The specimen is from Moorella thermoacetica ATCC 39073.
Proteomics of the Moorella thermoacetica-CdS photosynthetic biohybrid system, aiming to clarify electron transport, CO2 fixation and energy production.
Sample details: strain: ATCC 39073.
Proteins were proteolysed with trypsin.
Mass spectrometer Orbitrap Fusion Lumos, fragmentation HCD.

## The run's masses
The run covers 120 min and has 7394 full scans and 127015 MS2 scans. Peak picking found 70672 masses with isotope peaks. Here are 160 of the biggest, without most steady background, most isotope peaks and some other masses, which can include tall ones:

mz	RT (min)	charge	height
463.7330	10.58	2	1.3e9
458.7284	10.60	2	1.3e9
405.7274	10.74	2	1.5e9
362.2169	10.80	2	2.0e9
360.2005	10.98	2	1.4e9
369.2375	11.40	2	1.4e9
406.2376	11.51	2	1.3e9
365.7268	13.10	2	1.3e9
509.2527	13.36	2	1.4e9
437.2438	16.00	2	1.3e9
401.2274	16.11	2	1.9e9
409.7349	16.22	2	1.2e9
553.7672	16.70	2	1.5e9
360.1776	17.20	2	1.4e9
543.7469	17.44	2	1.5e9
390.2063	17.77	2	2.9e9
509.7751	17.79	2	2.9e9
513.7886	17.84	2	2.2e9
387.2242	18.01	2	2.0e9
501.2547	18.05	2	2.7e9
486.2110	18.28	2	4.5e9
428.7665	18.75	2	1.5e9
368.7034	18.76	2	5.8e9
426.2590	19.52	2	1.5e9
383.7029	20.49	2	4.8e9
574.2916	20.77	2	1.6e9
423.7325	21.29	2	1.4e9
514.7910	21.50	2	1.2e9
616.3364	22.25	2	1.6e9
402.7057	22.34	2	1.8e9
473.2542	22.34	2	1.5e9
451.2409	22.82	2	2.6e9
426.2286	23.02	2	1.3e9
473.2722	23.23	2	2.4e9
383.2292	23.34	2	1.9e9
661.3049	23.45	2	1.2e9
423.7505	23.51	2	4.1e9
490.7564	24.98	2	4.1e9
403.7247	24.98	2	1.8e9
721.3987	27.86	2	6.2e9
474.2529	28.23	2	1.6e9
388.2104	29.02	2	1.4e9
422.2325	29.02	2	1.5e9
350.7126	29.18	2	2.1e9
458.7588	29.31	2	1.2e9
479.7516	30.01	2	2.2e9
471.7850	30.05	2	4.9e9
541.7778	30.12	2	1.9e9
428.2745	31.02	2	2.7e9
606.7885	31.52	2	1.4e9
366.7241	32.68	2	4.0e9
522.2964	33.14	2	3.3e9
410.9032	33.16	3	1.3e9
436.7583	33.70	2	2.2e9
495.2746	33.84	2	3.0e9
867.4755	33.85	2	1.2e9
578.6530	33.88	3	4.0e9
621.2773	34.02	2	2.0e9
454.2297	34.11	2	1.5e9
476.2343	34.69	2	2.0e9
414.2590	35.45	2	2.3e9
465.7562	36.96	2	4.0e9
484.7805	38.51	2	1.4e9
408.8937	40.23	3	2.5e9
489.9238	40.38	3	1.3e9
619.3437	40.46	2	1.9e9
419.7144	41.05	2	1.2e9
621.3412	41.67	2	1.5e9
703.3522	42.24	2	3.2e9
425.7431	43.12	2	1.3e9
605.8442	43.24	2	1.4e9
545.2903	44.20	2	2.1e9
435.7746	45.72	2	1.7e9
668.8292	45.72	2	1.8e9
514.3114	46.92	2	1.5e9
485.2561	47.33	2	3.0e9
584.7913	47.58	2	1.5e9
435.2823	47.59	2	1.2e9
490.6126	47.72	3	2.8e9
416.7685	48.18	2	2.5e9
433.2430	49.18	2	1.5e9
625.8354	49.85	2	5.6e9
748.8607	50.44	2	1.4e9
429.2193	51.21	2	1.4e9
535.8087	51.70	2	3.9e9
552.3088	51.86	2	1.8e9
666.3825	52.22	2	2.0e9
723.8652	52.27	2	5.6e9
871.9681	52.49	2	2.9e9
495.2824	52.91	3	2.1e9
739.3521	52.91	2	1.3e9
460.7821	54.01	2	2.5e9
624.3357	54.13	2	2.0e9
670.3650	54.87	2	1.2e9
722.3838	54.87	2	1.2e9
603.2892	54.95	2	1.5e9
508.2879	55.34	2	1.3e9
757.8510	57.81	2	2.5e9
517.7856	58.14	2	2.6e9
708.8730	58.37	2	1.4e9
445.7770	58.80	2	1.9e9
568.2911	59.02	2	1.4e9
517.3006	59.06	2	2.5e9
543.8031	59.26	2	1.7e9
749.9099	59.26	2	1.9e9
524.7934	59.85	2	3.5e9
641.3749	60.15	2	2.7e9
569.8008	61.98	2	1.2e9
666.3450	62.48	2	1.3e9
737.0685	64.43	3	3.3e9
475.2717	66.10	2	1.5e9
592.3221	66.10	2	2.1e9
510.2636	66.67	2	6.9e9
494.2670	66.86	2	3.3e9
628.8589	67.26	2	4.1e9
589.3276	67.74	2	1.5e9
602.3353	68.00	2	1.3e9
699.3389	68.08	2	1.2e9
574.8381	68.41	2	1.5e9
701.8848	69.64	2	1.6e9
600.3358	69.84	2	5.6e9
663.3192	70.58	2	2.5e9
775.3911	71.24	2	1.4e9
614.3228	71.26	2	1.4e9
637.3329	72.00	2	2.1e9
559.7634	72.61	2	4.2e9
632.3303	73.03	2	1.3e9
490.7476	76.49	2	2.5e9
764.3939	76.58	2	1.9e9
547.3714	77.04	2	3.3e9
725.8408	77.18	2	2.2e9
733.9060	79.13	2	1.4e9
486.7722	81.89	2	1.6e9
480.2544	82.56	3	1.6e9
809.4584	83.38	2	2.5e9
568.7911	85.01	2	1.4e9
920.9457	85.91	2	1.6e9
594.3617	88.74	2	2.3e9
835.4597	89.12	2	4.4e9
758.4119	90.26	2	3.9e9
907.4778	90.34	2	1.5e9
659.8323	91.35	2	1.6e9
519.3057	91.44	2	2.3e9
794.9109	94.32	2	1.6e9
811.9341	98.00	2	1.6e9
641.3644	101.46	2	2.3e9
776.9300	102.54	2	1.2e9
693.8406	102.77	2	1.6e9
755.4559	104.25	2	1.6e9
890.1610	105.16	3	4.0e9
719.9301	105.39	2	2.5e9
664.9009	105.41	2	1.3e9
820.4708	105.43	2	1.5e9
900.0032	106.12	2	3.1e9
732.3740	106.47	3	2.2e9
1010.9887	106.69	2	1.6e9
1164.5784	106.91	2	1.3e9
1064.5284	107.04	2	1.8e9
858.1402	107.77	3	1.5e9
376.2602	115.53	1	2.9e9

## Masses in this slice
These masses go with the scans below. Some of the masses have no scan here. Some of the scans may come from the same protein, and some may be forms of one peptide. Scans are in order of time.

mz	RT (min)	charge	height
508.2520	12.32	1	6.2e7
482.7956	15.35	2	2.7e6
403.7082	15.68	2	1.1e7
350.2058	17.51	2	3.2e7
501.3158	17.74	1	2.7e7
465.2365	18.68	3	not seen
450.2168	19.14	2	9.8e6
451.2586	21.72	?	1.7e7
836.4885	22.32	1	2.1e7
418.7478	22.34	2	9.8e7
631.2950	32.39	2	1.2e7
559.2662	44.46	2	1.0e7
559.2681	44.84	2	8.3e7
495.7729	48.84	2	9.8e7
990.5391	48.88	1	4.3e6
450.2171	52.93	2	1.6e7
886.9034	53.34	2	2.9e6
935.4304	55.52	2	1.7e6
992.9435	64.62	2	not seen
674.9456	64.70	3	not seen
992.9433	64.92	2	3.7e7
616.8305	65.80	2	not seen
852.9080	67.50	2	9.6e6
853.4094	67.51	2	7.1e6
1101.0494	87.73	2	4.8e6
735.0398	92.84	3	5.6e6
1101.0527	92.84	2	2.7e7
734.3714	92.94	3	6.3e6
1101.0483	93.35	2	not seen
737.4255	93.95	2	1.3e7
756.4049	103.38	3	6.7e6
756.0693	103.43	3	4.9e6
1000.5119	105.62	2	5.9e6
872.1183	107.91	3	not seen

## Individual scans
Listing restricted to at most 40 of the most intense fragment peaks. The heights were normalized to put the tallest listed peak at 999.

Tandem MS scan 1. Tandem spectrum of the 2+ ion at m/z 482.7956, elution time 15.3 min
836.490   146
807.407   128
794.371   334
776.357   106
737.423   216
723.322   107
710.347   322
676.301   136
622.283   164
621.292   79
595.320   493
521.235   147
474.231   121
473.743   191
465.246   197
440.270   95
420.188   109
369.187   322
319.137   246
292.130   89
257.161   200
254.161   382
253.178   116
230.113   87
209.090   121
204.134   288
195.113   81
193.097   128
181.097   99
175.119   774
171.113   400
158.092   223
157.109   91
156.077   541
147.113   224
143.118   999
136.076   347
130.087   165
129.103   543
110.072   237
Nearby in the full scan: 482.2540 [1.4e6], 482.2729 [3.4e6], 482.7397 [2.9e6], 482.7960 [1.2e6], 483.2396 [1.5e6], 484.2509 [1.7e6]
Peptide: KVYQVTVK
Match confidence: medium
Source protein: SLH domain-containing protein (Moth_0320, Q2RLN5), if the peptide is right
Annotation:
* 129.103 = y1-H2O
* 130.087 = y1-NH3
* 136.076 = imm. Y
* 147.113 = y1
* 737.423 = y6
* 836.490 = y7

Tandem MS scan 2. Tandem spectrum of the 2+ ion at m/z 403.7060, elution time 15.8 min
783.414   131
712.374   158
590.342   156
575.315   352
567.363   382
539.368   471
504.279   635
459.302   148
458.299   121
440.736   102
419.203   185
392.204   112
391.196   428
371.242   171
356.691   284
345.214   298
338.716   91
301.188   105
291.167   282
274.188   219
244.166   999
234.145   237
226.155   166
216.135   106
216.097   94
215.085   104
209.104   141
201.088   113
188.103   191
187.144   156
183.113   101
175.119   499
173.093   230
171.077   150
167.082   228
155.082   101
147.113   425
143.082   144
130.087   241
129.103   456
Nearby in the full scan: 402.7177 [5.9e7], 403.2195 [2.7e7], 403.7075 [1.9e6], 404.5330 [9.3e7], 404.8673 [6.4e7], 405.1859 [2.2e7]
Peptide: QMETGLK
Match confidence: very low
Alternatives: NTM(ox)VTPK (very low)
More than one sequence is compatible with the scan.
Source protein: Substrate-binding region of ABC-type glycine betaine transport system (Moth_1685, Q2RHV2), if the peptide is right
Annotation, taking the likeliest candidate:
* 129.103 = y1-H2O
* 130.087 = y1-NH3
* 147.113 = y1
Probably mixed in: AEMPAHATEVR (3+), giving y1 175.119, b2 201.088, y2 274.188, y4 504.279, y5 575.315, y6 712.374, y7 783.414

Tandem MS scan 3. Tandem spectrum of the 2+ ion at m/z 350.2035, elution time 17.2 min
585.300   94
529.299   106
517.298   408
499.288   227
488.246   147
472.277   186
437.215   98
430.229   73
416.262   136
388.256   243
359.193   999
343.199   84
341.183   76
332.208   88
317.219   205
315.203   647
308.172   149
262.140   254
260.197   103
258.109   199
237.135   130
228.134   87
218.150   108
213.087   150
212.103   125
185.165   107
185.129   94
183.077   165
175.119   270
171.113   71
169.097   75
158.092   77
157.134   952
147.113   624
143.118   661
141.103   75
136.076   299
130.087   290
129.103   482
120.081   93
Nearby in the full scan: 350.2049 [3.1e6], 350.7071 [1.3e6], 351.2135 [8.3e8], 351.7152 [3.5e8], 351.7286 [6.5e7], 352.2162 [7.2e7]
Peptide: AGVIPDK
Match confidence: fairly high
Source protein: SLH domain-containing protein (Moth_0320, Q2RLN5)
Annotation:
* 129.103 = y1-H2O
* 130.087 = y1-NH3
* 147.113 = y1
* 228.134 = b3
* 262.140 = y2
* 341.183 = y3-H2O
* 359.193 = y3
* 472.277 = y4

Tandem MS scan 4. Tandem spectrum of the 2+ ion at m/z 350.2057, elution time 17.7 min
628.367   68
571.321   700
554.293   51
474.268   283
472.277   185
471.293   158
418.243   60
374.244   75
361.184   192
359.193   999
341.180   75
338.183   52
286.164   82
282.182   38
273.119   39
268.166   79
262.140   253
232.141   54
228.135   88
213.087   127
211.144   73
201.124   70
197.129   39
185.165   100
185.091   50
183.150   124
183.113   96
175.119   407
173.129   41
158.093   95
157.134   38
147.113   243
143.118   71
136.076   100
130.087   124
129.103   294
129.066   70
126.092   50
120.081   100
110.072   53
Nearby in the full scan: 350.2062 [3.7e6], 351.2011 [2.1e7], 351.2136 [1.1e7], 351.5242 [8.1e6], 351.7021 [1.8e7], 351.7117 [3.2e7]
Same precursor as scan 3 and at about the same time. Recurring here: that scan's b3, y1, y2, y3 and y4.
Peptide: AGVIPDK
Match confidence: high
Source protein: SLH domain-containing protein (Moth_0320, Q2RLN5)
Annotation:
* 129.066 = b2
* 129.103 = y1-H2O
* 130.087 = y1-NH3
* 147.113 = y1
* 228.135 = b3
* 262.140 = y2
* 341.180 = y3-H2O
* 359.193 = y3
* 472.277 = y4
* 628.367 = y6

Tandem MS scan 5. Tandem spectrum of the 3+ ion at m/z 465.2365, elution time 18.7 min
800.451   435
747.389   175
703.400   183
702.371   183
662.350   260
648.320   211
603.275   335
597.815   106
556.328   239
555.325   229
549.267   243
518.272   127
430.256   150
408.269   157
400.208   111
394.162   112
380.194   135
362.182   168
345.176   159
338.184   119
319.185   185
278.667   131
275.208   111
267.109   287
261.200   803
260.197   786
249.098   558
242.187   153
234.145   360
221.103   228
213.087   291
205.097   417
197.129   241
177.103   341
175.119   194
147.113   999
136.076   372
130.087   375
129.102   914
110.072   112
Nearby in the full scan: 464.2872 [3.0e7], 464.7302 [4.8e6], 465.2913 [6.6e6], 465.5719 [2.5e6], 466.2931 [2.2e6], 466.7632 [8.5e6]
Peptide: QLNYQVDEEKK
Match confidence: fairly high
Source protein: Substrate-binding region of ABC-type glycine betaine transport system (Moth_1685, Q2RHV2)
Annotation:
* 129.102 = y1-H2O
* 130.087 = y1-NH3
* 136.076 = imm. Y
* 147.113 = y1
* 275.208 = y2
* 338.184 = b3-H2O
* 648.320 = y5
* 747.389 = y6

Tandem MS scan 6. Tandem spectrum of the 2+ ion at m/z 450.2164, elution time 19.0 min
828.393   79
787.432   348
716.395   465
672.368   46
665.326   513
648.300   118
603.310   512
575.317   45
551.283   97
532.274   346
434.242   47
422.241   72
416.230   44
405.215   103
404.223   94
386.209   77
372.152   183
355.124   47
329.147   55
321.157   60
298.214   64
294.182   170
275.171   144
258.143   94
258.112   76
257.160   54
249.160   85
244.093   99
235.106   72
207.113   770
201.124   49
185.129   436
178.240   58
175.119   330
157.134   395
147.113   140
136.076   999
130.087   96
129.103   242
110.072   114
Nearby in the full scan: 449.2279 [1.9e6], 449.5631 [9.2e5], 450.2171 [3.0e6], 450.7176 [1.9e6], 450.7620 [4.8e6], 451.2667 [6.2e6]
Peptide: AYNEQFK
Match confidence: high
Source protein: Substrate-binding region of ABC-type glycine betaine transport system (Moth_1685, Q2RHV2)
Annotation:
* 129.103 = y1-H2O
* 130.087 = y1-NH3
* 136.076 = imm. Y
* 147.113 = y1
* 207.113 = a2
* 235.106 = b2
* 244.093 = NE internal
* 294.182 = y2
* 321.157 = a3
* 372.152 = NEQ internal
* 405.215 = y3-NH3
* 422.241 = y3
* 551.283 = y4
* 648.300 = y5-NH3
* 665.326 = y5
* 828.393 = y6
Probably mixed in: IALAGAEQK (2+), giving b2 185.129, y2 275.171, b3 298.214, y5 532.274, y6 603.310, y7 716.395, y8 787.432

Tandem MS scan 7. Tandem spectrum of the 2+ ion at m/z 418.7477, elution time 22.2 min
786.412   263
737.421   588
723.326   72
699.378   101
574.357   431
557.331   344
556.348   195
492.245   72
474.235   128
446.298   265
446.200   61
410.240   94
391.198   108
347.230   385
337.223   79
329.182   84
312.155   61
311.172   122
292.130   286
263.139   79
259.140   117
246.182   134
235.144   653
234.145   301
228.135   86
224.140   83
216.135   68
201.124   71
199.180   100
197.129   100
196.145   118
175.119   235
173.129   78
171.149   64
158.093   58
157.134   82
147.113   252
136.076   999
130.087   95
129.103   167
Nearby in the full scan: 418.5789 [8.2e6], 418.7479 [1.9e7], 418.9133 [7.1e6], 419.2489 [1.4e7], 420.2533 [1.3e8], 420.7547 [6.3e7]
Peptide: VYQVTVK
Match confidence: high
Source protein: SLH domain-containing protein (Moth_0320, Q2RLN5)
Annotation:
* 129.103 = y1-H2O
* 130.087 = y1-NH3
* 136.076 = imm. Y
* 147.113 = y1
* 173.129 = VT-CO internal
* 201.124 = VT internal
* 228.135 = QV internal
* 235.144 = a2
* 246.182 = y2
* 263.139 = b2
* 292.130 = YQ internal
* 311.172 = QVT-H2O internal
* 329.182 = QVT internal
* 347.230 = y3
* 391.198 = b3
* 446.298 = y4
* 492.245 = YQVT internal
* 556.348 = y5-H2O
* 557.331 = y5-NH3
* 574.357 = y5
* 737.421 = y6

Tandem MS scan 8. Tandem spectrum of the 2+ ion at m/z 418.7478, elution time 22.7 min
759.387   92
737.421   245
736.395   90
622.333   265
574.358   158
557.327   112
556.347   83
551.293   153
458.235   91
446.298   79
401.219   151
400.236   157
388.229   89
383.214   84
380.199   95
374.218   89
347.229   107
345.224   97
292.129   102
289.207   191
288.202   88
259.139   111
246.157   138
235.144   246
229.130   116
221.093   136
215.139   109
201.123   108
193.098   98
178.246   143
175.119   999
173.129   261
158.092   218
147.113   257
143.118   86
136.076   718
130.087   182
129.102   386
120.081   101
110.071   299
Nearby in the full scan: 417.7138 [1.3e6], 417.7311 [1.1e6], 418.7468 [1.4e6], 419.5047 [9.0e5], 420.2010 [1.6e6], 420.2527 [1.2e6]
The same precursor as scan 7. The peaks in common include scan 7's y1, y3, y4, y5 and y6.
Peptide: VYQVTVK
Match confidence: high
Source protein: SLH domain-containing protein (Moth_0320, Q2RLN5)
Annotation:
* 129.102 = y1-H2O
* 130.087 = y1-NH3
* 136.076 = imm. Y
* 147.113 = y1
* 215.139 = y4-NH3++
* 235.144 = a2
* 347.229 = y3
* 446.298 = y4
* 556.347 = y5-H2O
* 557.327 = y5-NH3
* 574.358 = y5
* 737.421 = y6

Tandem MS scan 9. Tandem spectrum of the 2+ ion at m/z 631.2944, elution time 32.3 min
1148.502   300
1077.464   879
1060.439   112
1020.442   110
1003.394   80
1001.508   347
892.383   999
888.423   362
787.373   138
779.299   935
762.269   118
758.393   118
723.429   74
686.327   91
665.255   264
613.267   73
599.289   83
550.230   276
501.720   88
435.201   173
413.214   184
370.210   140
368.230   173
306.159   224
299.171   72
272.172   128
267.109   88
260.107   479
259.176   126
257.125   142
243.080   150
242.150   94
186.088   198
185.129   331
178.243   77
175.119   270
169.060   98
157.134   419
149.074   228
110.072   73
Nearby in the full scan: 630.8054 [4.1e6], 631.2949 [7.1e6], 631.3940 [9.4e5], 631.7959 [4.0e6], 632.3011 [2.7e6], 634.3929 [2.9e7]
Peptide: LAGQLNDDEMR
Match confidence: high
Source protein: Substrate-binding region of ABC-type glycine betaine transport system (Moth_1685, Q2RHV2)
Annotation:
* 157.134 = a2
* 175.119 = y1
* 185.129 = b2
* 186.088 = GQ internal
* 242.150 = b3
* 257.125 = AGQ internal
* 299.171 = GQL internal
* 306.159 = y2
* 370.210 = b4
* 413.214 = GQLN internal
* 435.201 = y3
* 501.720 = y8-H2O++
* 550.230 = y4
* 665.255 = y5
* 762.269 = y6-NH3
* 779.299 = y6
* 892.383 = y7
* 1020.442 = y8
* 1060.439 = y9-NH3
* 1077.464 = y9
* 1148.502 = y10

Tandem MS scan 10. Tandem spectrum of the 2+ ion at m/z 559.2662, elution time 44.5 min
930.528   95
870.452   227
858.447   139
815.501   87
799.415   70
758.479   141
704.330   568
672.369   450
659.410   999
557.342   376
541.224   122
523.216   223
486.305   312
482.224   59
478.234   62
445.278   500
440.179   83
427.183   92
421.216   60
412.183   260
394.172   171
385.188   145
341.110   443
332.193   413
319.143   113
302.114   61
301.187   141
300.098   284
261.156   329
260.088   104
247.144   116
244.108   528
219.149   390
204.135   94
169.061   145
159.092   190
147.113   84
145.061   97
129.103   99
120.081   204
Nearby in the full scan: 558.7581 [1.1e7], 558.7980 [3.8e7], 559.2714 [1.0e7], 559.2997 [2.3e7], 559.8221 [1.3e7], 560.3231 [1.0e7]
Peptide: SGDWDAPITR
Match confidence: high
Source protein: SLH domain-containing protein (Moth_0320, Q2RLN5)
Annotation:
* 145.061 = b2
* 159.092 = imm. W
* 260.088 = b3
* 421.216 = y7-NH3++
* 478.234 = y8-H2O++
* 486.305 = y4
* 557.342 = y5
* 672.369 = y6
* 858.447 = y7
Probably mixed in: EGDGVTILAGGK (2+), giving y1 147.113, y2 204.135, y3 261.156, y4 332.193, y5 445.278, y7 659.410, y8 758.479, y9 815.501, y10 930.528

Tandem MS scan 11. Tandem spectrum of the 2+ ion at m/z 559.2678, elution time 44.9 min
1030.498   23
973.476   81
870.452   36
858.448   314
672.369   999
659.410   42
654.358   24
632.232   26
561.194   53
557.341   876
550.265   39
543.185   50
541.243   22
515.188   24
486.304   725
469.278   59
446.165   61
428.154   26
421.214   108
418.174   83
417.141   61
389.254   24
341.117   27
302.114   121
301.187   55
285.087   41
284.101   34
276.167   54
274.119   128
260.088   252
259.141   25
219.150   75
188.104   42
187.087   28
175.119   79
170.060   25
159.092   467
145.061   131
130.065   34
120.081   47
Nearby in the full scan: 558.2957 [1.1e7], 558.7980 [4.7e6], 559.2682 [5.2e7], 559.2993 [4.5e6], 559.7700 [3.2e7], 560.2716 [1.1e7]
The same precursor as scan 10 and at about the same time. The peaks in common include that scan's b2, b3, y4, y5, y6 and y7.
Peptide: SGDWDAPITR
Match confidence: high
Source protein: SLH domain-containing protein (Moth_0320, Q2RLN5)
Annotation:
* 145.061 = b2
* 159.092 = imm. W
* 175.119 = y1
* 259.141 = y2-NH3
* 260.088 = b3
* 274.119 = DW-CO internal
* 276.167 = y2
* 302.114 = DW internal
* 389.254 = y3
* 417.141 = DWD internal
* 418.174 = a4
* 421.214 = y7-NH3++
* 428.154 = b4-H2O
* 446.165 = b4
* 469.278 = y4-NH3
* 486.304 = y4
* 543.185 = b5-H2O
* 550.265 = parent-H2O++
* 557.341 = y5
* 561.194 = b5
* 632.232 = b6
* 654.358 = y6-H2O
* 672.369 = y6
* 858.448 = y7
* 973.476 = y8
* 1030.498 = y9

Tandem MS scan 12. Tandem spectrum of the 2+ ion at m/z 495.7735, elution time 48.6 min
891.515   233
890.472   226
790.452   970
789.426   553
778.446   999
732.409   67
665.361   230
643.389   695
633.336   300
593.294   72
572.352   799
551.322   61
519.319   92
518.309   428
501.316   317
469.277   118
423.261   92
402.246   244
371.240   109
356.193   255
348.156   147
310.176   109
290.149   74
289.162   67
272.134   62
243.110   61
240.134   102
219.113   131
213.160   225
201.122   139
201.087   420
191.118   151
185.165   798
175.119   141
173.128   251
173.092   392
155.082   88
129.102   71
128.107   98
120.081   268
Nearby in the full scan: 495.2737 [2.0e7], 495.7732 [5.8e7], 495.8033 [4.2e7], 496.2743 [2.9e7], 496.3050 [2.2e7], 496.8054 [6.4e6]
Peptide: AEFAAVLNR
Match confidence: high
Source protein: SLH domain-containing protein (Moth_0320, Q2RLN5)
Annotation:
* 120.081 = imm. F
* 173.092 = a2
* 175.119 = y1
* 185.165 = VL-CO internal
* 191.118 = FA-CO internal
* 201.087 = b2
* 213.160 = VL internal
* 219.113 = FA internal
* 272.134 = y2-NH3
* 289.162 = y2
* 290.149 = FAA internal
* 348.156 = b3
* 402.246 = y3
* 501.316 = y4
* 572.352 = y5
* 643.389 = y6
* 790.452 = y7
Probably mixed in: VTGVDFPVR (2+), giving b2 201.122, y3 371.240, y4 518.309, y5 633.336, y6 732.409, y7 789.426, y8 890.472

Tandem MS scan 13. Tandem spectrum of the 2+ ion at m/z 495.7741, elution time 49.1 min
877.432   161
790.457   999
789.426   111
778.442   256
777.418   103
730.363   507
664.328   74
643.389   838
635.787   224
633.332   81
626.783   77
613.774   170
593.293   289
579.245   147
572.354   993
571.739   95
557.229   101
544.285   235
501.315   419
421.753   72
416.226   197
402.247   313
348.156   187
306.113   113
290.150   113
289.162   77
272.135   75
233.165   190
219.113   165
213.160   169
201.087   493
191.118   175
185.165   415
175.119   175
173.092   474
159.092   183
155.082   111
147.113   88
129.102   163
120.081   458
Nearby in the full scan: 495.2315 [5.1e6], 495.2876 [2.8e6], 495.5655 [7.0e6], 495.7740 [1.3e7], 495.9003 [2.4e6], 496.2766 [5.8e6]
The same precursor as scan 12. The peaks in common include scan 12's b3, y1, y2, y3, y4, y5, y6 and y7.
Peptide: AEFAAVLNR
Match confidence: high
Source protein: SLH domain-containing protein (Moth_0320, Q2RLN5)
Annotation:
* 120.081 = imm. F
* 173.092 = a2
* 175.119 = y1
* 185.165 = VL-CO internal
* 191.118 = FA-CO internal
* 201.087 = b2
* 213.160 = VL internal
* 219.113 = FA internal
* 272.135 = y2-NH3
* 289.162 = y2
* 290.150 = FAA internal
* 348.156 = b3
* 402.247 = y3
* 501.315 = y4
* 572.354 = y5
* 643.389 = y6
* 790.457 = y7

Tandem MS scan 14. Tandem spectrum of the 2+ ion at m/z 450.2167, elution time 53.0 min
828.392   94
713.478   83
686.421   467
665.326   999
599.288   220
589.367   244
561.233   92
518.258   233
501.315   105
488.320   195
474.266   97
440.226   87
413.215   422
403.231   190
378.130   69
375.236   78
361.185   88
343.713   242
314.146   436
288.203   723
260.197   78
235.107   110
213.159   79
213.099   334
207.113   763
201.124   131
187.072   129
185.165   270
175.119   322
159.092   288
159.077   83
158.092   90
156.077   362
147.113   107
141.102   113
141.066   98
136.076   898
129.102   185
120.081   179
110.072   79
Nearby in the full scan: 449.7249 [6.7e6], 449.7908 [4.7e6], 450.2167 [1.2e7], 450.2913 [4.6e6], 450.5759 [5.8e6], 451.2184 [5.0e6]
Same precursor as scan 6, but 34 min later. Recurring here: scan 6's b2, y1, y5 and y6.
Peptide: AYNEQFK
Match confidence: medium
Source protein: Substrate-binding region of ABC-type glycine betaine transport system (Moth_1685, Q2RHV2), if the peptide is right
Annotation:
* 120.081 = imm. F
* 129.102 = y1-H2O
* 136.076 = imm. Y
* 147.113 = y1
* 207.113 = a2
* 235.107 = b2
* 665.326 = y5
* 828.392 = y6
Probably mixed in: VLPTILSR (2+), giving y1 175.119, b2 213.159, y3 375.236, y4 488.320, y5 589.367, y6 686.421

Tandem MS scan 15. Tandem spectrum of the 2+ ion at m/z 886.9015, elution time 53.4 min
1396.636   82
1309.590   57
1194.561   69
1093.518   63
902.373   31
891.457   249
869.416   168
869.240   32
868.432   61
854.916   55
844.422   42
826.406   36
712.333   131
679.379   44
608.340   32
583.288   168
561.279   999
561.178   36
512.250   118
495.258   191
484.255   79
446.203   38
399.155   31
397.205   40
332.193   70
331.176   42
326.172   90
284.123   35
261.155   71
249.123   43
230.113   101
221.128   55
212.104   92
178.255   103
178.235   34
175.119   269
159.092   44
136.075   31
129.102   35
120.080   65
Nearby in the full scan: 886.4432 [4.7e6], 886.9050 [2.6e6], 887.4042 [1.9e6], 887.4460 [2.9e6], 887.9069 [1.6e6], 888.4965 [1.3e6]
Peptide: GATFSDTSDPDAIYANK
Match confidence: high
Source protein: SLH domain-containing protein (Moth_0320, Q2RLN5)
Annotation:
* 120.080 = imm. F
* 129.102 = y1-H2O
* 136.075 = imm. Y
* 212.104 = b3-H2O
* 230.113 = b3
* 261.155 = y2
* 284.123 = PDA internal
* 332.193 = y3
* 397.205 = PDAI internal
* 399.155 = DPDA internal
* 446.203 = b5-H2O
* 495.258 = y4
* 608.340 = y5
* 679.379 = y6
* 891.457 = y8
* 1093.518 = y10
* 1194.561 = y11
* 1309.590 = y12
* 1396.636 = y13

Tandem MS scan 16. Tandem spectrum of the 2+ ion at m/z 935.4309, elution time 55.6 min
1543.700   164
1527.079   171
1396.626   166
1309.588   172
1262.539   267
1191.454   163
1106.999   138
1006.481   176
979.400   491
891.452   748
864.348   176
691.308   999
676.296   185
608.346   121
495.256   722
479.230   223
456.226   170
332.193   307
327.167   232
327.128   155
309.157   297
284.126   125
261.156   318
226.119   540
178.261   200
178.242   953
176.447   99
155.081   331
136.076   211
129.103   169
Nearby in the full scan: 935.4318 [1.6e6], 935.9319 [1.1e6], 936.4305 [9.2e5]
Compared with scan 15, this peptide measures about 97.06 Da heavier. Shared peaks include scan 15's y2, y3, y4, y5, y8, y12 and y13. Shifted by that mass: that scan's b3 to 327.167 (b4 here).
Peptide: PGATFSDTSDPDAIYANK
Match confidence: high
Source protein: SLH domain-containing protein (Moth_0320, Q2RLN5)
Annotation:
* 129.103 = y1-H2O
* 136.076 = imm. Y
* 155.081 = b2
* 226.119 = b3
* 261.156 = y2
* 284.126 = PDA internal
* 309.157 = b4-H2O
* 327.167 = b4
* 332.193 = y3
* 456.226 = b5-H2O
* 495.256 = y4
* 608.346 = y5
* 676.296 = b7
* 891.452 = y8
* 979.400 = b10
* 1006.481 = y9
* 1309.588 = y12
* 1396.626 = y13
* 1543.700 = y14

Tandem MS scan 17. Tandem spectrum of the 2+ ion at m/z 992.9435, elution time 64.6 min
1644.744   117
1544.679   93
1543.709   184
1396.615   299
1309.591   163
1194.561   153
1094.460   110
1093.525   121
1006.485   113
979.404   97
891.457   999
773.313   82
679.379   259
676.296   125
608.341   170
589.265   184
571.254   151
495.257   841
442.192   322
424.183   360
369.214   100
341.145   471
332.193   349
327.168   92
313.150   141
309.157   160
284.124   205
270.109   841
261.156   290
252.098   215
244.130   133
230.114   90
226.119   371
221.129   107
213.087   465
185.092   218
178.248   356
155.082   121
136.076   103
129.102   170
Relative to scan 16, the neutral mass is about 115.03 Da heavier. Recurring here: scan 16's y3, y4, y5, y8, y9, y12, y13 and y14. Moved by the same mass: that scan's b2 to 270.109 (b3 here), b3 to 341.145 (b4 here), b4 to 442.192 (b5 here).
Peptide: DPGATFSDTSDPDAIYANK
Match confidence: high
Source protein: SLH domain-containing protein (Moth_0320, Q2RLN5)
Annotation:
* 129.102 = y1-H2O
* 136.076 = imm. Y
* 155.082 = PG internal
* 185.092 = a2
* 213.087 = b2
* 226.119 = PGA internal
* 230.114 = GAT internal
* 244.130 = y2-NH3
* 252.098 = b3-H2O
* 261.156 = y2
* 270.109 = b3
* 284.124 = PDA internal
* 313.150 = a4
* 327.168 = PGAT internal
* 332.193 = y3
* 341.145 = b4
* 424.183 = b5-H2O
* 442.192 = b5
* 495.257 = y4
* 571.254 = b6-H2O
* 589.265 = b6
* 608.341 = y5
* 676.296 = b7
* 679.379 = y6
* 773.313 = b8-H2O
* 891.457 = y8
* 979.404 = b10
* 1006.485 = y9
* 1093.525 = y10
* 1194.561 = y11
* 1309.591 = y12
* 1396.615 = y13
* 1543.709 = y14
* 1644.744 = y15

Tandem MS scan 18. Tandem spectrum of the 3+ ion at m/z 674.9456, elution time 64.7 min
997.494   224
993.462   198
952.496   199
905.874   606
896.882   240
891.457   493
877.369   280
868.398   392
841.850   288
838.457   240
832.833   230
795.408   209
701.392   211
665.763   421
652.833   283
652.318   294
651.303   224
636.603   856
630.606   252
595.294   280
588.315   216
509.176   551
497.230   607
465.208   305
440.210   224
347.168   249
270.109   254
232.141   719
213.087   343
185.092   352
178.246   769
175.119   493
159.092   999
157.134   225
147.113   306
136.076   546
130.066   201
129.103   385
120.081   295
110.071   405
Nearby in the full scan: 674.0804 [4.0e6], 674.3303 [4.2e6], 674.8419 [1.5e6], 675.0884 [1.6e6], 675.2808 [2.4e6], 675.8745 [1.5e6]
Peptide: DPGATFSDTSDPDAIYANK and a calcium ion in place of two protons (+37.947 Da), position not fixed by the fragments
Match confidence: low
Source protein: SLH domain-containing protein (Moth_0320, Q2RLN5), if the peptide is right
Annotation:
* 120.081 = imm. F
* 129.103 = y1-H2O
* 136.076 = imm. Y
* 147.113 = y1
* 185.092 = a2
* 213.087 = b2
* 270.109 = b3
* 636.603 = y18+++
* 665.763 = y12-NH3++
* 841.850 = y15++
* 877.369 = y16++
* 891.457 = y8
* 896.882 = y17-H2O++
* 905.874 = y17++

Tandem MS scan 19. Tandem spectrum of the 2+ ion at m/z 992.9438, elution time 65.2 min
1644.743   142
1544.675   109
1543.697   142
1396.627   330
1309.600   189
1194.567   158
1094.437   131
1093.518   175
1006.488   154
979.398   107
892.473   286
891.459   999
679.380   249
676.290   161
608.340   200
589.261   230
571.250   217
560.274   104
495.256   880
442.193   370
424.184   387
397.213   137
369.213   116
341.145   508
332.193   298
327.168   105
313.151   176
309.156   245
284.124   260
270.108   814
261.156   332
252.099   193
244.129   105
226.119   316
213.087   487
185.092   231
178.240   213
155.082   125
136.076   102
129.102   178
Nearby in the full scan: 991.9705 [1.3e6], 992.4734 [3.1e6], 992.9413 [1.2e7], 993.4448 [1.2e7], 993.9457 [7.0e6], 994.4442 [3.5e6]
The same precursor as scan 17. Recurring here: that scan's y8, y9, y10, y11, y12, y13, y14 and y15.
Peptide: DPGATFSDTSDPDAIYANK
Match confidence: high
Source protein: SLH domain-containing protein (Moth_0320, Q2RLN5)
Annotation:
* 129.102 = y1-H2O
* 136.076 = imm. Y
* 155.082 = PG internal
* 185.092 = a2
* 213.087 = b2
* 226.119 = PGA internal
* 244.129 = y2-NH3
* 252.099 = b3-H2O
* 261.156 = y2
* 270.108 = b3
* 284.124 = PDA internal
* 313.151 = a4
* 327.168 = PGAT internal
* 332.193 = y3
* 341.145 = b4
* 424.184 = b5-H2O
* 442.193 = b5
* 495.256 = y4
* 560.274 = PDAIY internal
* 571.250 = b6-H2O
* 589.261 = b6
* 608.340 = y5
* 676.290 = b7
* 679.380 = y6
* 891.459 = y8
* 979.398 = b10
* 1006.488 = y9
* 1093.518 = y10
* 1094.437 = b11
* 1194.567 = y11
* 1309.600 = y12
* 1396.627 = y13
* 1543.697 = y14
* 1644.743 = y15

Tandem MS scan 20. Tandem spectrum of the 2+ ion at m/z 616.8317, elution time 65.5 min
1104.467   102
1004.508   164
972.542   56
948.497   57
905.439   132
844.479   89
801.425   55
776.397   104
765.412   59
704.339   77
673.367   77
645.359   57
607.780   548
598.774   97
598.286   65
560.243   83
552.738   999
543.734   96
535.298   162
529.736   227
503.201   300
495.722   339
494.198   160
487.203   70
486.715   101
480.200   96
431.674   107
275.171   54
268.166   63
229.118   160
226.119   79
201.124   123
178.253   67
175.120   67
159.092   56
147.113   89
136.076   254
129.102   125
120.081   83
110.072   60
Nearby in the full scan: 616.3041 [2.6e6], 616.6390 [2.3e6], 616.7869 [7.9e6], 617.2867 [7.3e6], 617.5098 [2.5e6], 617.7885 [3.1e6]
Peptide: YPQLEEVLNK
Match confidence: fairly high
Source protein: Substrate-binding region of ABC-type glycine betaine transport system (Moth_1685, Q2RHV2)
Annotation:
* 129.102 = y1-H2O
* 136.076 = imm. Y
* 147.113 = y1
* 535.298 = y9++
* 844.479 = y7
* 972.542 = y8

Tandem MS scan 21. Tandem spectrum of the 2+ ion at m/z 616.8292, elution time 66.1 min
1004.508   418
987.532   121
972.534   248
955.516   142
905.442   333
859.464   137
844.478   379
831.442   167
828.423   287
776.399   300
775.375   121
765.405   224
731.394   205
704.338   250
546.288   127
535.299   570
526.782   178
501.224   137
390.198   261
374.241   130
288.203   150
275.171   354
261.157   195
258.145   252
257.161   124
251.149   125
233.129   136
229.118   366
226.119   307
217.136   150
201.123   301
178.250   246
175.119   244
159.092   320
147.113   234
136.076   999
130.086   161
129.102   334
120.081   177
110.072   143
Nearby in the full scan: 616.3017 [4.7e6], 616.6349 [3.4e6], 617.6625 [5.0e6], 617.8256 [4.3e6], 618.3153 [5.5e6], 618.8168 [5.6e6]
Same precursor as scan 20. Recurring here: scan 20's y1, y7, y8 and y9++.
Peptide: YPQLEEVLNK
Match confidence: high
Source protein: Substrate-binding region of ABC-type glycine betaine transport system (Moth_1685, Q2RHV2)
Annotation:
* 129.102 = y1-H2O
* 130.086 = y1-NH3
* 136.076 = imm. Y
* 147.113 = y1
* 233.129 = a2
* 261.157 = y2
* 374.241 = y3
* 526.782 = y9-NH3++
* 535.299 = y9++
* 731.394 = y6
* 844.478 = y7
* 955.516 = y8-NH3
* 972.534 = y8

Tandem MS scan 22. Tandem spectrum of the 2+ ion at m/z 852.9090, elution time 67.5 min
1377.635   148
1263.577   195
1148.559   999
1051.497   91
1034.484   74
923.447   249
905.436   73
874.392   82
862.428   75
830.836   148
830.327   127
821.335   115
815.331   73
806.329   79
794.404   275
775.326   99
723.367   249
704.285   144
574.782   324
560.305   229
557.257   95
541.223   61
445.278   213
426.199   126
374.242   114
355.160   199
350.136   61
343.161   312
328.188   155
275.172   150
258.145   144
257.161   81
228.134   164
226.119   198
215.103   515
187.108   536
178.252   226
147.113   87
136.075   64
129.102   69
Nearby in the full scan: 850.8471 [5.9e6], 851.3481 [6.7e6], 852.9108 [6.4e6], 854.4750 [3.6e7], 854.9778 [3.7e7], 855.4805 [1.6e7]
Peptide: DVINDPQEAYDAVQK
Match confidence: high
Source protein: Substrate-binding region of ABC-type glycine betaine transport system (Moth_1685, Q2RHV2)
Annotation:
* 129.102 = y1-H2O
* 136.075 = imm. Y
* 147.113 = y1
* 187.108 = a2
* 215.103 = b2
* 226.119 = PQ internal
* 228.134 = IN internal
* 257.161 = y2-H2O
* 258.145 = y2-NH3
* 275.172 = y2
* 328.188 = b3
* 343.161 = IND internal
* 350.136 = AYD internal
* 355.160 = PQE internal
* 374.242 = y3
* 426.199 = PQEA internal
* 445.278 = y4
* 557.257 = b5
* 560.305 = y5
* 574.782 = y10++
* 704.285 = PQEAYD internal
* 723.367 = y6
* 794.404 = y7
* 905.436 = y8-H2O
* 923.447 = y8
* 1034.484 = y9-NH3
* 1051.497 = y9
* 1148.559 = y10
* 1263.577 = y11
* 1377.635 = y12

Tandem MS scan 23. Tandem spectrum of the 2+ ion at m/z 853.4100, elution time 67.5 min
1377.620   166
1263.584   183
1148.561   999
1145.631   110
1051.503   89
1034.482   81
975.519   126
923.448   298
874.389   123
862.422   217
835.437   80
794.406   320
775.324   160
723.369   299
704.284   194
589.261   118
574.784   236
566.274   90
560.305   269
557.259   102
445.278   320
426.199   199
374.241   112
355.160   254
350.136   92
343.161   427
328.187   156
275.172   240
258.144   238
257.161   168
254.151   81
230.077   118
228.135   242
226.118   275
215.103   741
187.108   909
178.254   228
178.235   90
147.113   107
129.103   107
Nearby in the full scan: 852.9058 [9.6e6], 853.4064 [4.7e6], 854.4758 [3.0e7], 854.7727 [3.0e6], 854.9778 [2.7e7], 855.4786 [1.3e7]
Peptide: DVINDPQEAYDAVQK isolated at M+1
Match confidence: high
Source protein: Substrate-binding region of ABC-type glycine betaine transport system (Moth_1685, Q2RHV2)
Annotation:
* 129.103 = y1-H2O
* 147.113 = y1
* 187.108 = a2
* 215.103 = b2
* 226.118 = PQ internal
* 228.135 = IN internal
* 230.077 = ND internal
* 257.161 = y2-H2O
* 258.144 = y2-NH3
* 275.172 = y2
* 328.187 = b3
* 343.161 = IND internal
* 350.136 = AYD internal
* 355.160 = PQE internal
* 374.241 = y3
* 426.199 = PQEA internal
* 445.278 = y4
* 557.259 = b5
* 560.305 = y5
* 566.274 = y10-NH3++
* 574.784 = y10++
* 589.261 = PQEAY internal
* 723.369 = y6
* 794.406 = y7
* 923.448 = y8
* 1034.482 = y9-NH3
* 1051.503 = y9
* 1148.561 = y10
* 1263.584 = y11
* 1377.620 = y12

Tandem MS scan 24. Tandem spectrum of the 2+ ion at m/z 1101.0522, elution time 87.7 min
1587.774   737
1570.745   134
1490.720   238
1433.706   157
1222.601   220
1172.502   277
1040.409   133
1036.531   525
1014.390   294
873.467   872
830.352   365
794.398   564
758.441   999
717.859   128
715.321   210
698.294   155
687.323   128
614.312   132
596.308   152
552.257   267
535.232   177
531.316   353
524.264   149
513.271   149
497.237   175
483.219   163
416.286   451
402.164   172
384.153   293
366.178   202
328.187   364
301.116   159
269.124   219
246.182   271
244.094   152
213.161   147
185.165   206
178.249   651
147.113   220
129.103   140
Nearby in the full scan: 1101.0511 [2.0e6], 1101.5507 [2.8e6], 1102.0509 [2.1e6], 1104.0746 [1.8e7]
Peptide: IVDAGGTPGPNWYDGAVDGLVK
Match confidence: high
Source protein: SLH domain-containing protein (Moth_0320, Q2RLN5)
Annotation:
* 129.103 = y1-H2O
* 147.113 = y1
* 185.165 = a2
* 213.161 = b2
* 244.094 = DAG internal
* 246.182 = y2
* 269.124 = GPN internal
* 301.116 = DAGG internal
* 328.187 = b3
* 366.178 = PGPN internal
* 416.286 = y4
* 513.271 = b6
* 531.316 = y5
* 552.257 = PGPNW internal
* 596.308 = b7-H2O
* 614.312 = b7
* 715.321 = PGPNWY internal
* 758.441 = y8
* 794.398 = y15++
* 873.467 = y9
* 1036.531 = y10
* 1222.601 = y11
* 1433.706 = y13
* 1490.720 = y14
* 1570.745 = y15-NH3
* 1587.774 = y15

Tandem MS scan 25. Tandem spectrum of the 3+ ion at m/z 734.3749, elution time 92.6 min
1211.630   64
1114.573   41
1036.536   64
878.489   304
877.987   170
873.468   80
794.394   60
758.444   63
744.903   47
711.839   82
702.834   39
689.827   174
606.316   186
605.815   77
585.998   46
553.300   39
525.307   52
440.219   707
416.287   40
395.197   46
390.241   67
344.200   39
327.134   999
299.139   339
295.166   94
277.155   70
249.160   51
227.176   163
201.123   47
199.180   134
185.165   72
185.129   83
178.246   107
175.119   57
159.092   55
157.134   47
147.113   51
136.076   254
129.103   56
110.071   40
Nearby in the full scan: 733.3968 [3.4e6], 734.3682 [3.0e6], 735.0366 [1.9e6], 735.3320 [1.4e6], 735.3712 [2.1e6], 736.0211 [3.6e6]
The same neutral mass as scan 24, at another charge, but 5 min later. Recurring here: scan 24's y1, y4, y8, y9, y10 and y15++.
Peptide: IVDAGGTPGPNWYDGAVDGLVK
Match confidence: fairly high
Source protein: SLH domain-containing protein (Moth_0320, Q2RLN5)
Annotation:
* 129.103 = y1-H2O
* 136.076 = imm. Y
* 147.113 = y1
* 159.092 = imm. W
* 185.165 = a2
* 416.287 = y4
* 758.444 = y8
* 794.394 = y15++
* 873.468 = y9
* 1036.536 = y10

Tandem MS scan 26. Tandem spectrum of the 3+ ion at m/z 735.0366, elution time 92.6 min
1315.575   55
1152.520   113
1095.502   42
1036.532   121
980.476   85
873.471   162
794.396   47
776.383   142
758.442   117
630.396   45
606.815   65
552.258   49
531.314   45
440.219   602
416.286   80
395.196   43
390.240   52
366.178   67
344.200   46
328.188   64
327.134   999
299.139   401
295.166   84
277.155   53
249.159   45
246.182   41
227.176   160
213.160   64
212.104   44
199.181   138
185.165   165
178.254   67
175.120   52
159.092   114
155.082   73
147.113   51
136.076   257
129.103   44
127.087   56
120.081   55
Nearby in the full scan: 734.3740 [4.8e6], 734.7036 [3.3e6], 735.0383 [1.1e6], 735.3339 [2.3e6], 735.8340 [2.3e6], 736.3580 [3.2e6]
Peptide: IVDAGGTPGPNWYDGAVDGLVK isolated at M+2
Match confidence: fairly high
Source protein: SLH domain-containing protein (Moth_0320, Q2RLN5)
Annotation:
* 129.103 = y1-H2O
* 136.076 = imm. Y
* 147.113 = y1
* 159.092 = imm. W
* 185.165 = a2
* 213.160 = b2
* 246.182 = y2
* 328.188 = b3
* 366.178 = PGPN internal
* 416.286 = y4
* 531.314 = y5
* 552.258 = PGPNW internal
* 758.442 = y8
* 794.396 = y15++
* 873.471 = y9
* 1036.532 = y10

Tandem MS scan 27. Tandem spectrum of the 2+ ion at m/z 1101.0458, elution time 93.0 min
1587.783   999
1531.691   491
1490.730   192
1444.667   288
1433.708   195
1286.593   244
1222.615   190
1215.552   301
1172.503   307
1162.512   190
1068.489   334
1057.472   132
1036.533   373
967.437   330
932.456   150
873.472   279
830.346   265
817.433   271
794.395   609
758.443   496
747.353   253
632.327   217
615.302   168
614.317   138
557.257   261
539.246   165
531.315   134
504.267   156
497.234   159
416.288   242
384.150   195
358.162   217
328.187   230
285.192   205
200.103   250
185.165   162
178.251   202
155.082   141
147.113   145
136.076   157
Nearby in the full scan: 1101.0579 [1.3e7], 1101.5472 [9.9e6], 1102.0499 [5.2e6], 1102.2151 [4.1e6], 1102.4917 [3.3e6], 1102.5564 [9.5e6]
The same precursor as scan 24, but 5 min later. Shared peaks include that scan's y8, y9, y10, y11, y13, y14, y15 and y15++.
Peptide: IVDAGGTPGPNWYDGAVDGLVK
Match confidence: high
Source protein: SLH domain-containing protein (Moth_0320, Q2RLN5)
Annotation:
* 136.076 = imm. Y
* 147.113 = y1
* 155.082 = PG internal
* 185.165 = a2
* 328.187 = b3
* 416.288 = y4
* 531.315 = y5
* 614.317 = b7
* 758.443 = y8
* 794.395 = y15++
* 873.472 = y9
* 1036.533 = y10
* 1222.615 = y11
* 1433.708 = y13
* 1490.730 = y14
* 1587.783 = y15

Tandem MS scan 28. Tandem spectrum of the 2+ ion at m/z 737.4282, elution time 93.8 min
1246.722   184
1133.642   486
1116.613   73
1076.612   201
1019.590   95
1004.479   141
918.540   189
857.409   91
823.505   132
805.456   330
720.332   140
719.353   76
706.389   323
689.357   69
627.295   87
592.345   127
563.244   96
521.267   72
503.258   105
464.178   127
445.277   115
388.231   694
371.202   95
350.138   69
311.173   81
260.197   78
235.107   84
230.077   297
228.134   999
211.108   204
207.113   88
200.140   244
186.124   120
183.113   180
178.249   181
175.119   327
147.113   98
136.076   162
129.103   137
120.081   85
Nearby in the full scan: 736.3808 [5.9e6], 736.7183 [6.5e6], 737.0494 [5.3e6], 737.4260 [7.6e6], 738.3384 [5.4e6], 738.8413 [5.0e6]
Peptide: LNLGGTLVNFNALK
Match confidence: high
Source protein: Substrate-binding region of ABC-type glycine betaine transport system (Moth_1685, Q2RHV2)
Annotation:
* 120.081 = imm. F
* 129.103 = y1-H2O
* 147.113 = y1
* 200.140 = a2
* 211.108 = b2-NH3
* 228.134 = b2
* 260.197 = y2
* 445.277 = y4
* 592.345 = y5
* 689.357 = y6-NH3
* 706.389 = y6
* 805.456 = y7
* 918.540 = y8
* 1019.590 = y9
* 1076.612 = y10
* 1116.613 = y11-NH3
* 1133.642 = y11
* 1246.722 = y12

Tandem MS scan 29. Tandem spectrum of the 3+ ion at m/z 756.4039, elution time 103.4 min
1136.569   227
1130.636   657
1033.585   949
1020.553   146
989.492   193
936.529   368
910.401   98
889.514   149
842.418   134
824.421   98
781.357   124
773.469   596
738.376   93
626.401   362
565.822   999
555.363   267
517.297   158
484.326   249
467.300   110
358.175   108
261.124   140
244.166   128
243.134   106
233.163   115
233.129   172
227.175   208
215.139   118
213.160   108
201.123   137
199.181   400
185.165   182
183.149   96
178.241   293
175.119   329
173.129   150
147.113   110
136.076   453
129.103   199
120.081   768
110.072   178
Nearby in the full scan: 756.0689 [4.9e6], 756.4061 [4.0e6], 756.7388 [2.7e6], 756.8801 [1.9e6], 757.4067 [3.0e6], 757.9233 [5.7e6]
Peptide: ILEDDKQFFPPYFAAPLVR isolated at M+1
Match confidence: high
Source protein: Substrate-binding region of ABC-type glycine betaine transport system (Moth_1685, Q2RHV2)
Annotation:
* 120.081 = imm. F
* 136.076 = imm. Y
* 175.119 = y1
* 185.165 = LV-CO internal
* 199.181 = a2
* 213.160 = LV internal
* 215.139 = LE-CO internal
* 227.175 = b2
* 233.129 = PY-CO internal
* 243.134 = LE internal
* 261.124 = PY internal
* 358.175 = PPY internal
* 467.300 = y4-NH3
* 484.326 = y4
* 517.297 = y9++
* 555.363 = y5
* 565.822 = y10++
* 626.401 = y6
* 773.469 = y7
* 824.421 = b7-H2O
* 842.418 = b7
* 936.529 = y8
* 989.492 = b8
* 1033.585 = y9
* 1130.636 = y10
* 1136.569 = b9

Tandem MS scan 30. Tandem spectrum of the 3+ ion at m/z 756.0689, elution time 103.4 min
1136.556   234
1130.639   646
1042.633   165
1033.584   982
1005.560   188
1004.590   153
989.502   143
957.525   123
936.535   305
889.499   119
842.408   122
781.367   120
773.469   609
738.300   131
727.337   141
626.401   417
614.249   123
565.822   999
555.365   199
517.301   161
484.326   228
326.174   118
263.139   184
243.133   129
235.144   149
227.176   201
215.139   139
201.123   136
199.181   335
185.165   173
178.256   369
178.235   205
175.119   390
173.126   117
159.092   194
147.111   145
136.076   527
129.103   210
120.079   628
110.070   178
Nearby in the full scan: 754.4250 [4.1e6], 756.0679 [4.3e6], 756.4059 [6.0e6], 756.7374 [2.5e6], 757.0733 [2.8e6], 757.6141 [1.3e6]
Peptide: ILEDDKQFFPPYFAAPLVR
Match confidence: high
Source protein: Substrate-binding region of ABC-type glycine betaine transport system (Moth_1685, Q2RHV2)
Annotation:
* 120.079 = imm. F
* 136.076 = imm. Y
* 175.119 = y1
* 199.181 = a2
* 215.139 = LE-CO internal
* 227.176 = b2
* 243.133 = LE internal
* 484.326 = y4
* 517.301 = y9++
* 555.365 = y5
* 565.822 = y10++
* 626.401 = y6
* 773.469 = y7
* 936.535 = y8
* 989.502 = b8
* 1033.584 = y9
* 1130.639 = y10
* 1136.556 = b9

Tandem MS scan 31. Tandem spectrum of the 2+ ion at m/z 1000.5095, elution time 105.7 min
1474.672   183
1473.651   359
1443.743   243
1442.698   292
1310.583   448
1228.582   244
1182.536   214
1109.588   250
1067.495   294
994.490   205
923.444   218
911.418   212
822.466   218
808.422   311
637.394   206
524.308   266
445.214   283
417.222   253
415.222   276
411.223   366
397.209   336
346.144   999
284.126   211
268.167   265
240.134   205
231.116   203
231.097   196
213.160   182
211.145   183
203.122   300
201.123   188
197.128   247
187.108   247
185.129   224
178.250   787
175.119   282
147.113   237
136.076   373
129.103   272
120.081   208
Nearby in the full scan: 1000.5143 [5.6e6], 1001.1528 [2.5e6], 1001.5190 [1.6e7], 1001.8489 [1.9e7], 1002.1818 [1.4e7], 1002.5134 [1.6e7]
Peptide: MVDVIDAFATDGQLITYK
Match confidence: high
Source protein: Substrate-binding region of ABC-type glycine betaine transport system (Moth_1685, Q2RHV2)
Annotation:
* 120.081 = imm. F
* 129.103 = y1-H2O
* 136.076 = imm. Y
* 147.113 = y1
* 203.122 = a2
* 231.116 = b2
* 346.144 = b3
* 411.223 = y3
* 445.214 = b4
* 524.308 = y4
* 637.394 = y5
* 822.466 = y7
* 1109.588 = y10
* 1442.698 = y13
Probably mixed in: IATEIYGADGVNYTAEADK (2+), giving b2 185.129, b4 415.222, y8 911.418, y10 1067.495, y11 1182.536, y13 1310.583, y14 1473.651

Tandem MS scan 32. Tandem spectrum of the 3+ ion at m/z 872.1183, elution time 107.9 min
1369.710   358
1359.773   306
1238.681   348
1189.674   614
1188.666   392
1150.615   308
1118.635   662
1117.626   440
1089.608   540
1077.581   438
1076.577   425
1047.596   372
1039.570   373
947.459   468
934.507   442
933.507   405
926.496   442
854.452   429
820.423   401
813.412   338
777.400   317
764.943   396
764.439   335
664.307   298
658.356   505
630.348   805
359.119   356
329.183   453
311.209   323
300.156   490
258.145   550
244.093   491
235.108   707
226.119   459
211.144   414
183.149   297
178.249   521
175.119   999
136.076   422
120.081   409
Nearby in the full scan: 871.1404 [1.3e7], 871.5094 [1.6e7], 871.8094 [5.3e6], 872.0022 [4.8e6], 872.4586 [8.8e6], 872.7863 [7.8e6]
Peptide: DFTENILLGEIMAQLIEAHTDLK
Match confidence: low
Source protein: Substrate-binding region of ABC-type glycine betaine transport system (Moth_1685, Q2RHV2), if the peptide is right
Annotation:
* 120.081 = imm. F
* 235.108 = a2
* 813.412 = y7
* 926.496 = y8
* 1039.570 = y9
* 1150.615 = y10-NH3
* 1238.681 = y11
* 1369.710 = y12

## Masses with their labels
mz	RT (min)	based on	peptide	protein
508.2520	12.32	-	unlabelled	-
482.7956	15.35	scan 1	KVYQVTVK (uncertain)	SLH domain-containing protein (Q2RLN5), if the peptide is right
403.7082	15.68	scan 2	QMETGLK (only a guess)	Substrate-binding region of ABC-type glycine betaine transport system (Q2RHV2), if the peptide is right
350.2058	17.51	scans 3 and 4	AGVIPDK	SLH domain-containing protein (Q2RLN5)
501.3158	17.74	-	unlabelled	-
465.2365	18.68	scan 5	QLNYQVDEEKK	Substrate-binding region of ABC-type glycine betaine transport system (Q2RHV2)
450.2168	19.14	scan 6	AYNEQFK	Substrate-binding region of ABC-type glycine betaine transport system (Q2RHV2)
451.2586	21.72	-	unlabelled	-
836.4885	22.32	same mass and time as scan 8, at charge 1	VYQVTVK	SLH domain-containing protein (Q2RLN5)
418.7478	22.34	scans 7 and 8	VYQVTVK	SLH domain-containing protein (Q2RLN5)
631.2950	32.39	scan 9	LAGQLNDDEMR	Substrate-binding region of ABC-type glycine betaine transport system (Q2RHV2)
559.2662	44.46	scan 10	SGDWDAPITR	SLH domain-containing protein (Q2RLN5)
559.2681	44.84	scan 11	SGDWDAPITR	SLH domain-containing protein (Q2RLN5)
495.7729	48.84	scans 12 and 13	AEFAAVLNR	SLH domain-containing protein (Q2RLN5)
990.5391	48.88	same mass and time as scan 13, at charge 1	AEFAAVLNR	SLH domain-containing protein (Q2RLN5)
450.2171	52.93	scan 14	AYNEQFK (uncertain)	Substrate-binding region of ABC-type glycine betaine transport system (Q2RHV2), if the peptide is right
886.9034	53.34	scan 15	GATFSDTSDPDAIYANK	SLH domain-containing protein (Q2RLN5)
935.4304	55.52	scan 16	PGATFSDTSDPDAIYANK	SLH domain-containing protein (Q2RLN5)
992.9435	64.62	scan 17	DPGATFSDTSDPDAIYANK	SLH domain-containing protein (Q2RLN5)
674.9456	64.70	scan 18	DPGATFSDTSDPDAIYANK, carrying a calcium ion in place of two protons (+37.947 Da) at an undetermined site (only a guess)	SLH domain-containing protein (Q2RLN5), if the peptide is right
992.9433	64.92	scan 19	DPGATFSDTSDPDAIYANK	SLH domain-containing protein (Q2RLN5)
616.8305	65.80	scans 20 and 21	YPQLEEVLNK	Substrate-binding region of ABC-type glycine betaine transport system (Q2RHV2)
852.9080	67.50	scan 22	DVINDPQEAYDAVQK	Substrate-binding region of ABC-type glycine betaine transport system (Q2RHV2)
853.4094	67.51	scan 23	DVINDPQEAYDAVQK isolated at M+1	Substrate-binding region of ABC-type glycine betaine transport system (Q2RHV2)
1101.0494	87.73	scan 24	IVDAGGTPGPNWYDGAVDGLVK	SLH domain-containing protein (Q2RLN5)
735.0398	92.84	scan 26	IVDAGGTPGPNWYDGAVDGLVK isolated at M+2	SLH domain-containing protein (Q2RLN5)
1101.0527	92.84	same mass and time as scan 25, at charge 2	IVDAGGTPGPNWYDGAVDGLVK	SLH domain-containing protein (Q2RLN5)
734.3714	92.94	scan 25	IVDAGGTPGPNWYDGAVDGLVK	SLH domain-containing protein (Q2RLN5)
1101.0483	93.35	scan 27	IVDAGGTPGPNWYDGAVDGLVK	SLH domain-containing protein (Q2RLN5)
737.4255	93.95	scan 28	LNLGGTLVNFNALK	Substrate-binding region of ABC-type glycine betaine transport system (Q2RHV2)
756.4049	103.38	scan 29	ILEDDKQFFPPYFAAPLVR isolated at M+1	Substrate-binding region of ABC-type glycine betaine transport system (Q2RHV2)
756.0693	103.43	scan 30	ILEDDKQFFPPYFAAPLVR	Substrate-binding region of ABC-type glycine betaine transport system (Q2RHV2)
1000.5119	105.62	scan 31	MVDVIDAFATDGQLITYK	Substrate-binding region of ABC-type glycine betaine transport system (Q2RHV2)
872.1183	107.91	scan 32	DFTENILLGEIMAQLIEAHTDLK (uncertain)	Substrate-binding region of ABC-type glycine betaine transport system (Q2RHV2), if the peptide is right

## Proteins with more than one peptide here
- Scans 3, 4, 7, 8, 10, 11, 12, 13, 15, 16, 17, 19, 24, 25, 26 and 27: 8 peptides of SLH domain-containing protein (Moth_0320, Q2RLN5). These scans cover residues 74-121 and 134-159 of its 330 residues. Scans 1 and 18 may belong here too.
- Scans 5, 6, 9, 20, 21, 22, 23, 28, 29, 30 and 31: 8 peptides of Substrate-binding region of ABC-type glycine betaine transport system (Moth_1685, Q2RHV2). These scans cover residues 70-83, 105-126, 211-228, 231-249 and 256-287 of its 304 residues. Scans 2, 14 and 32 may belong here too.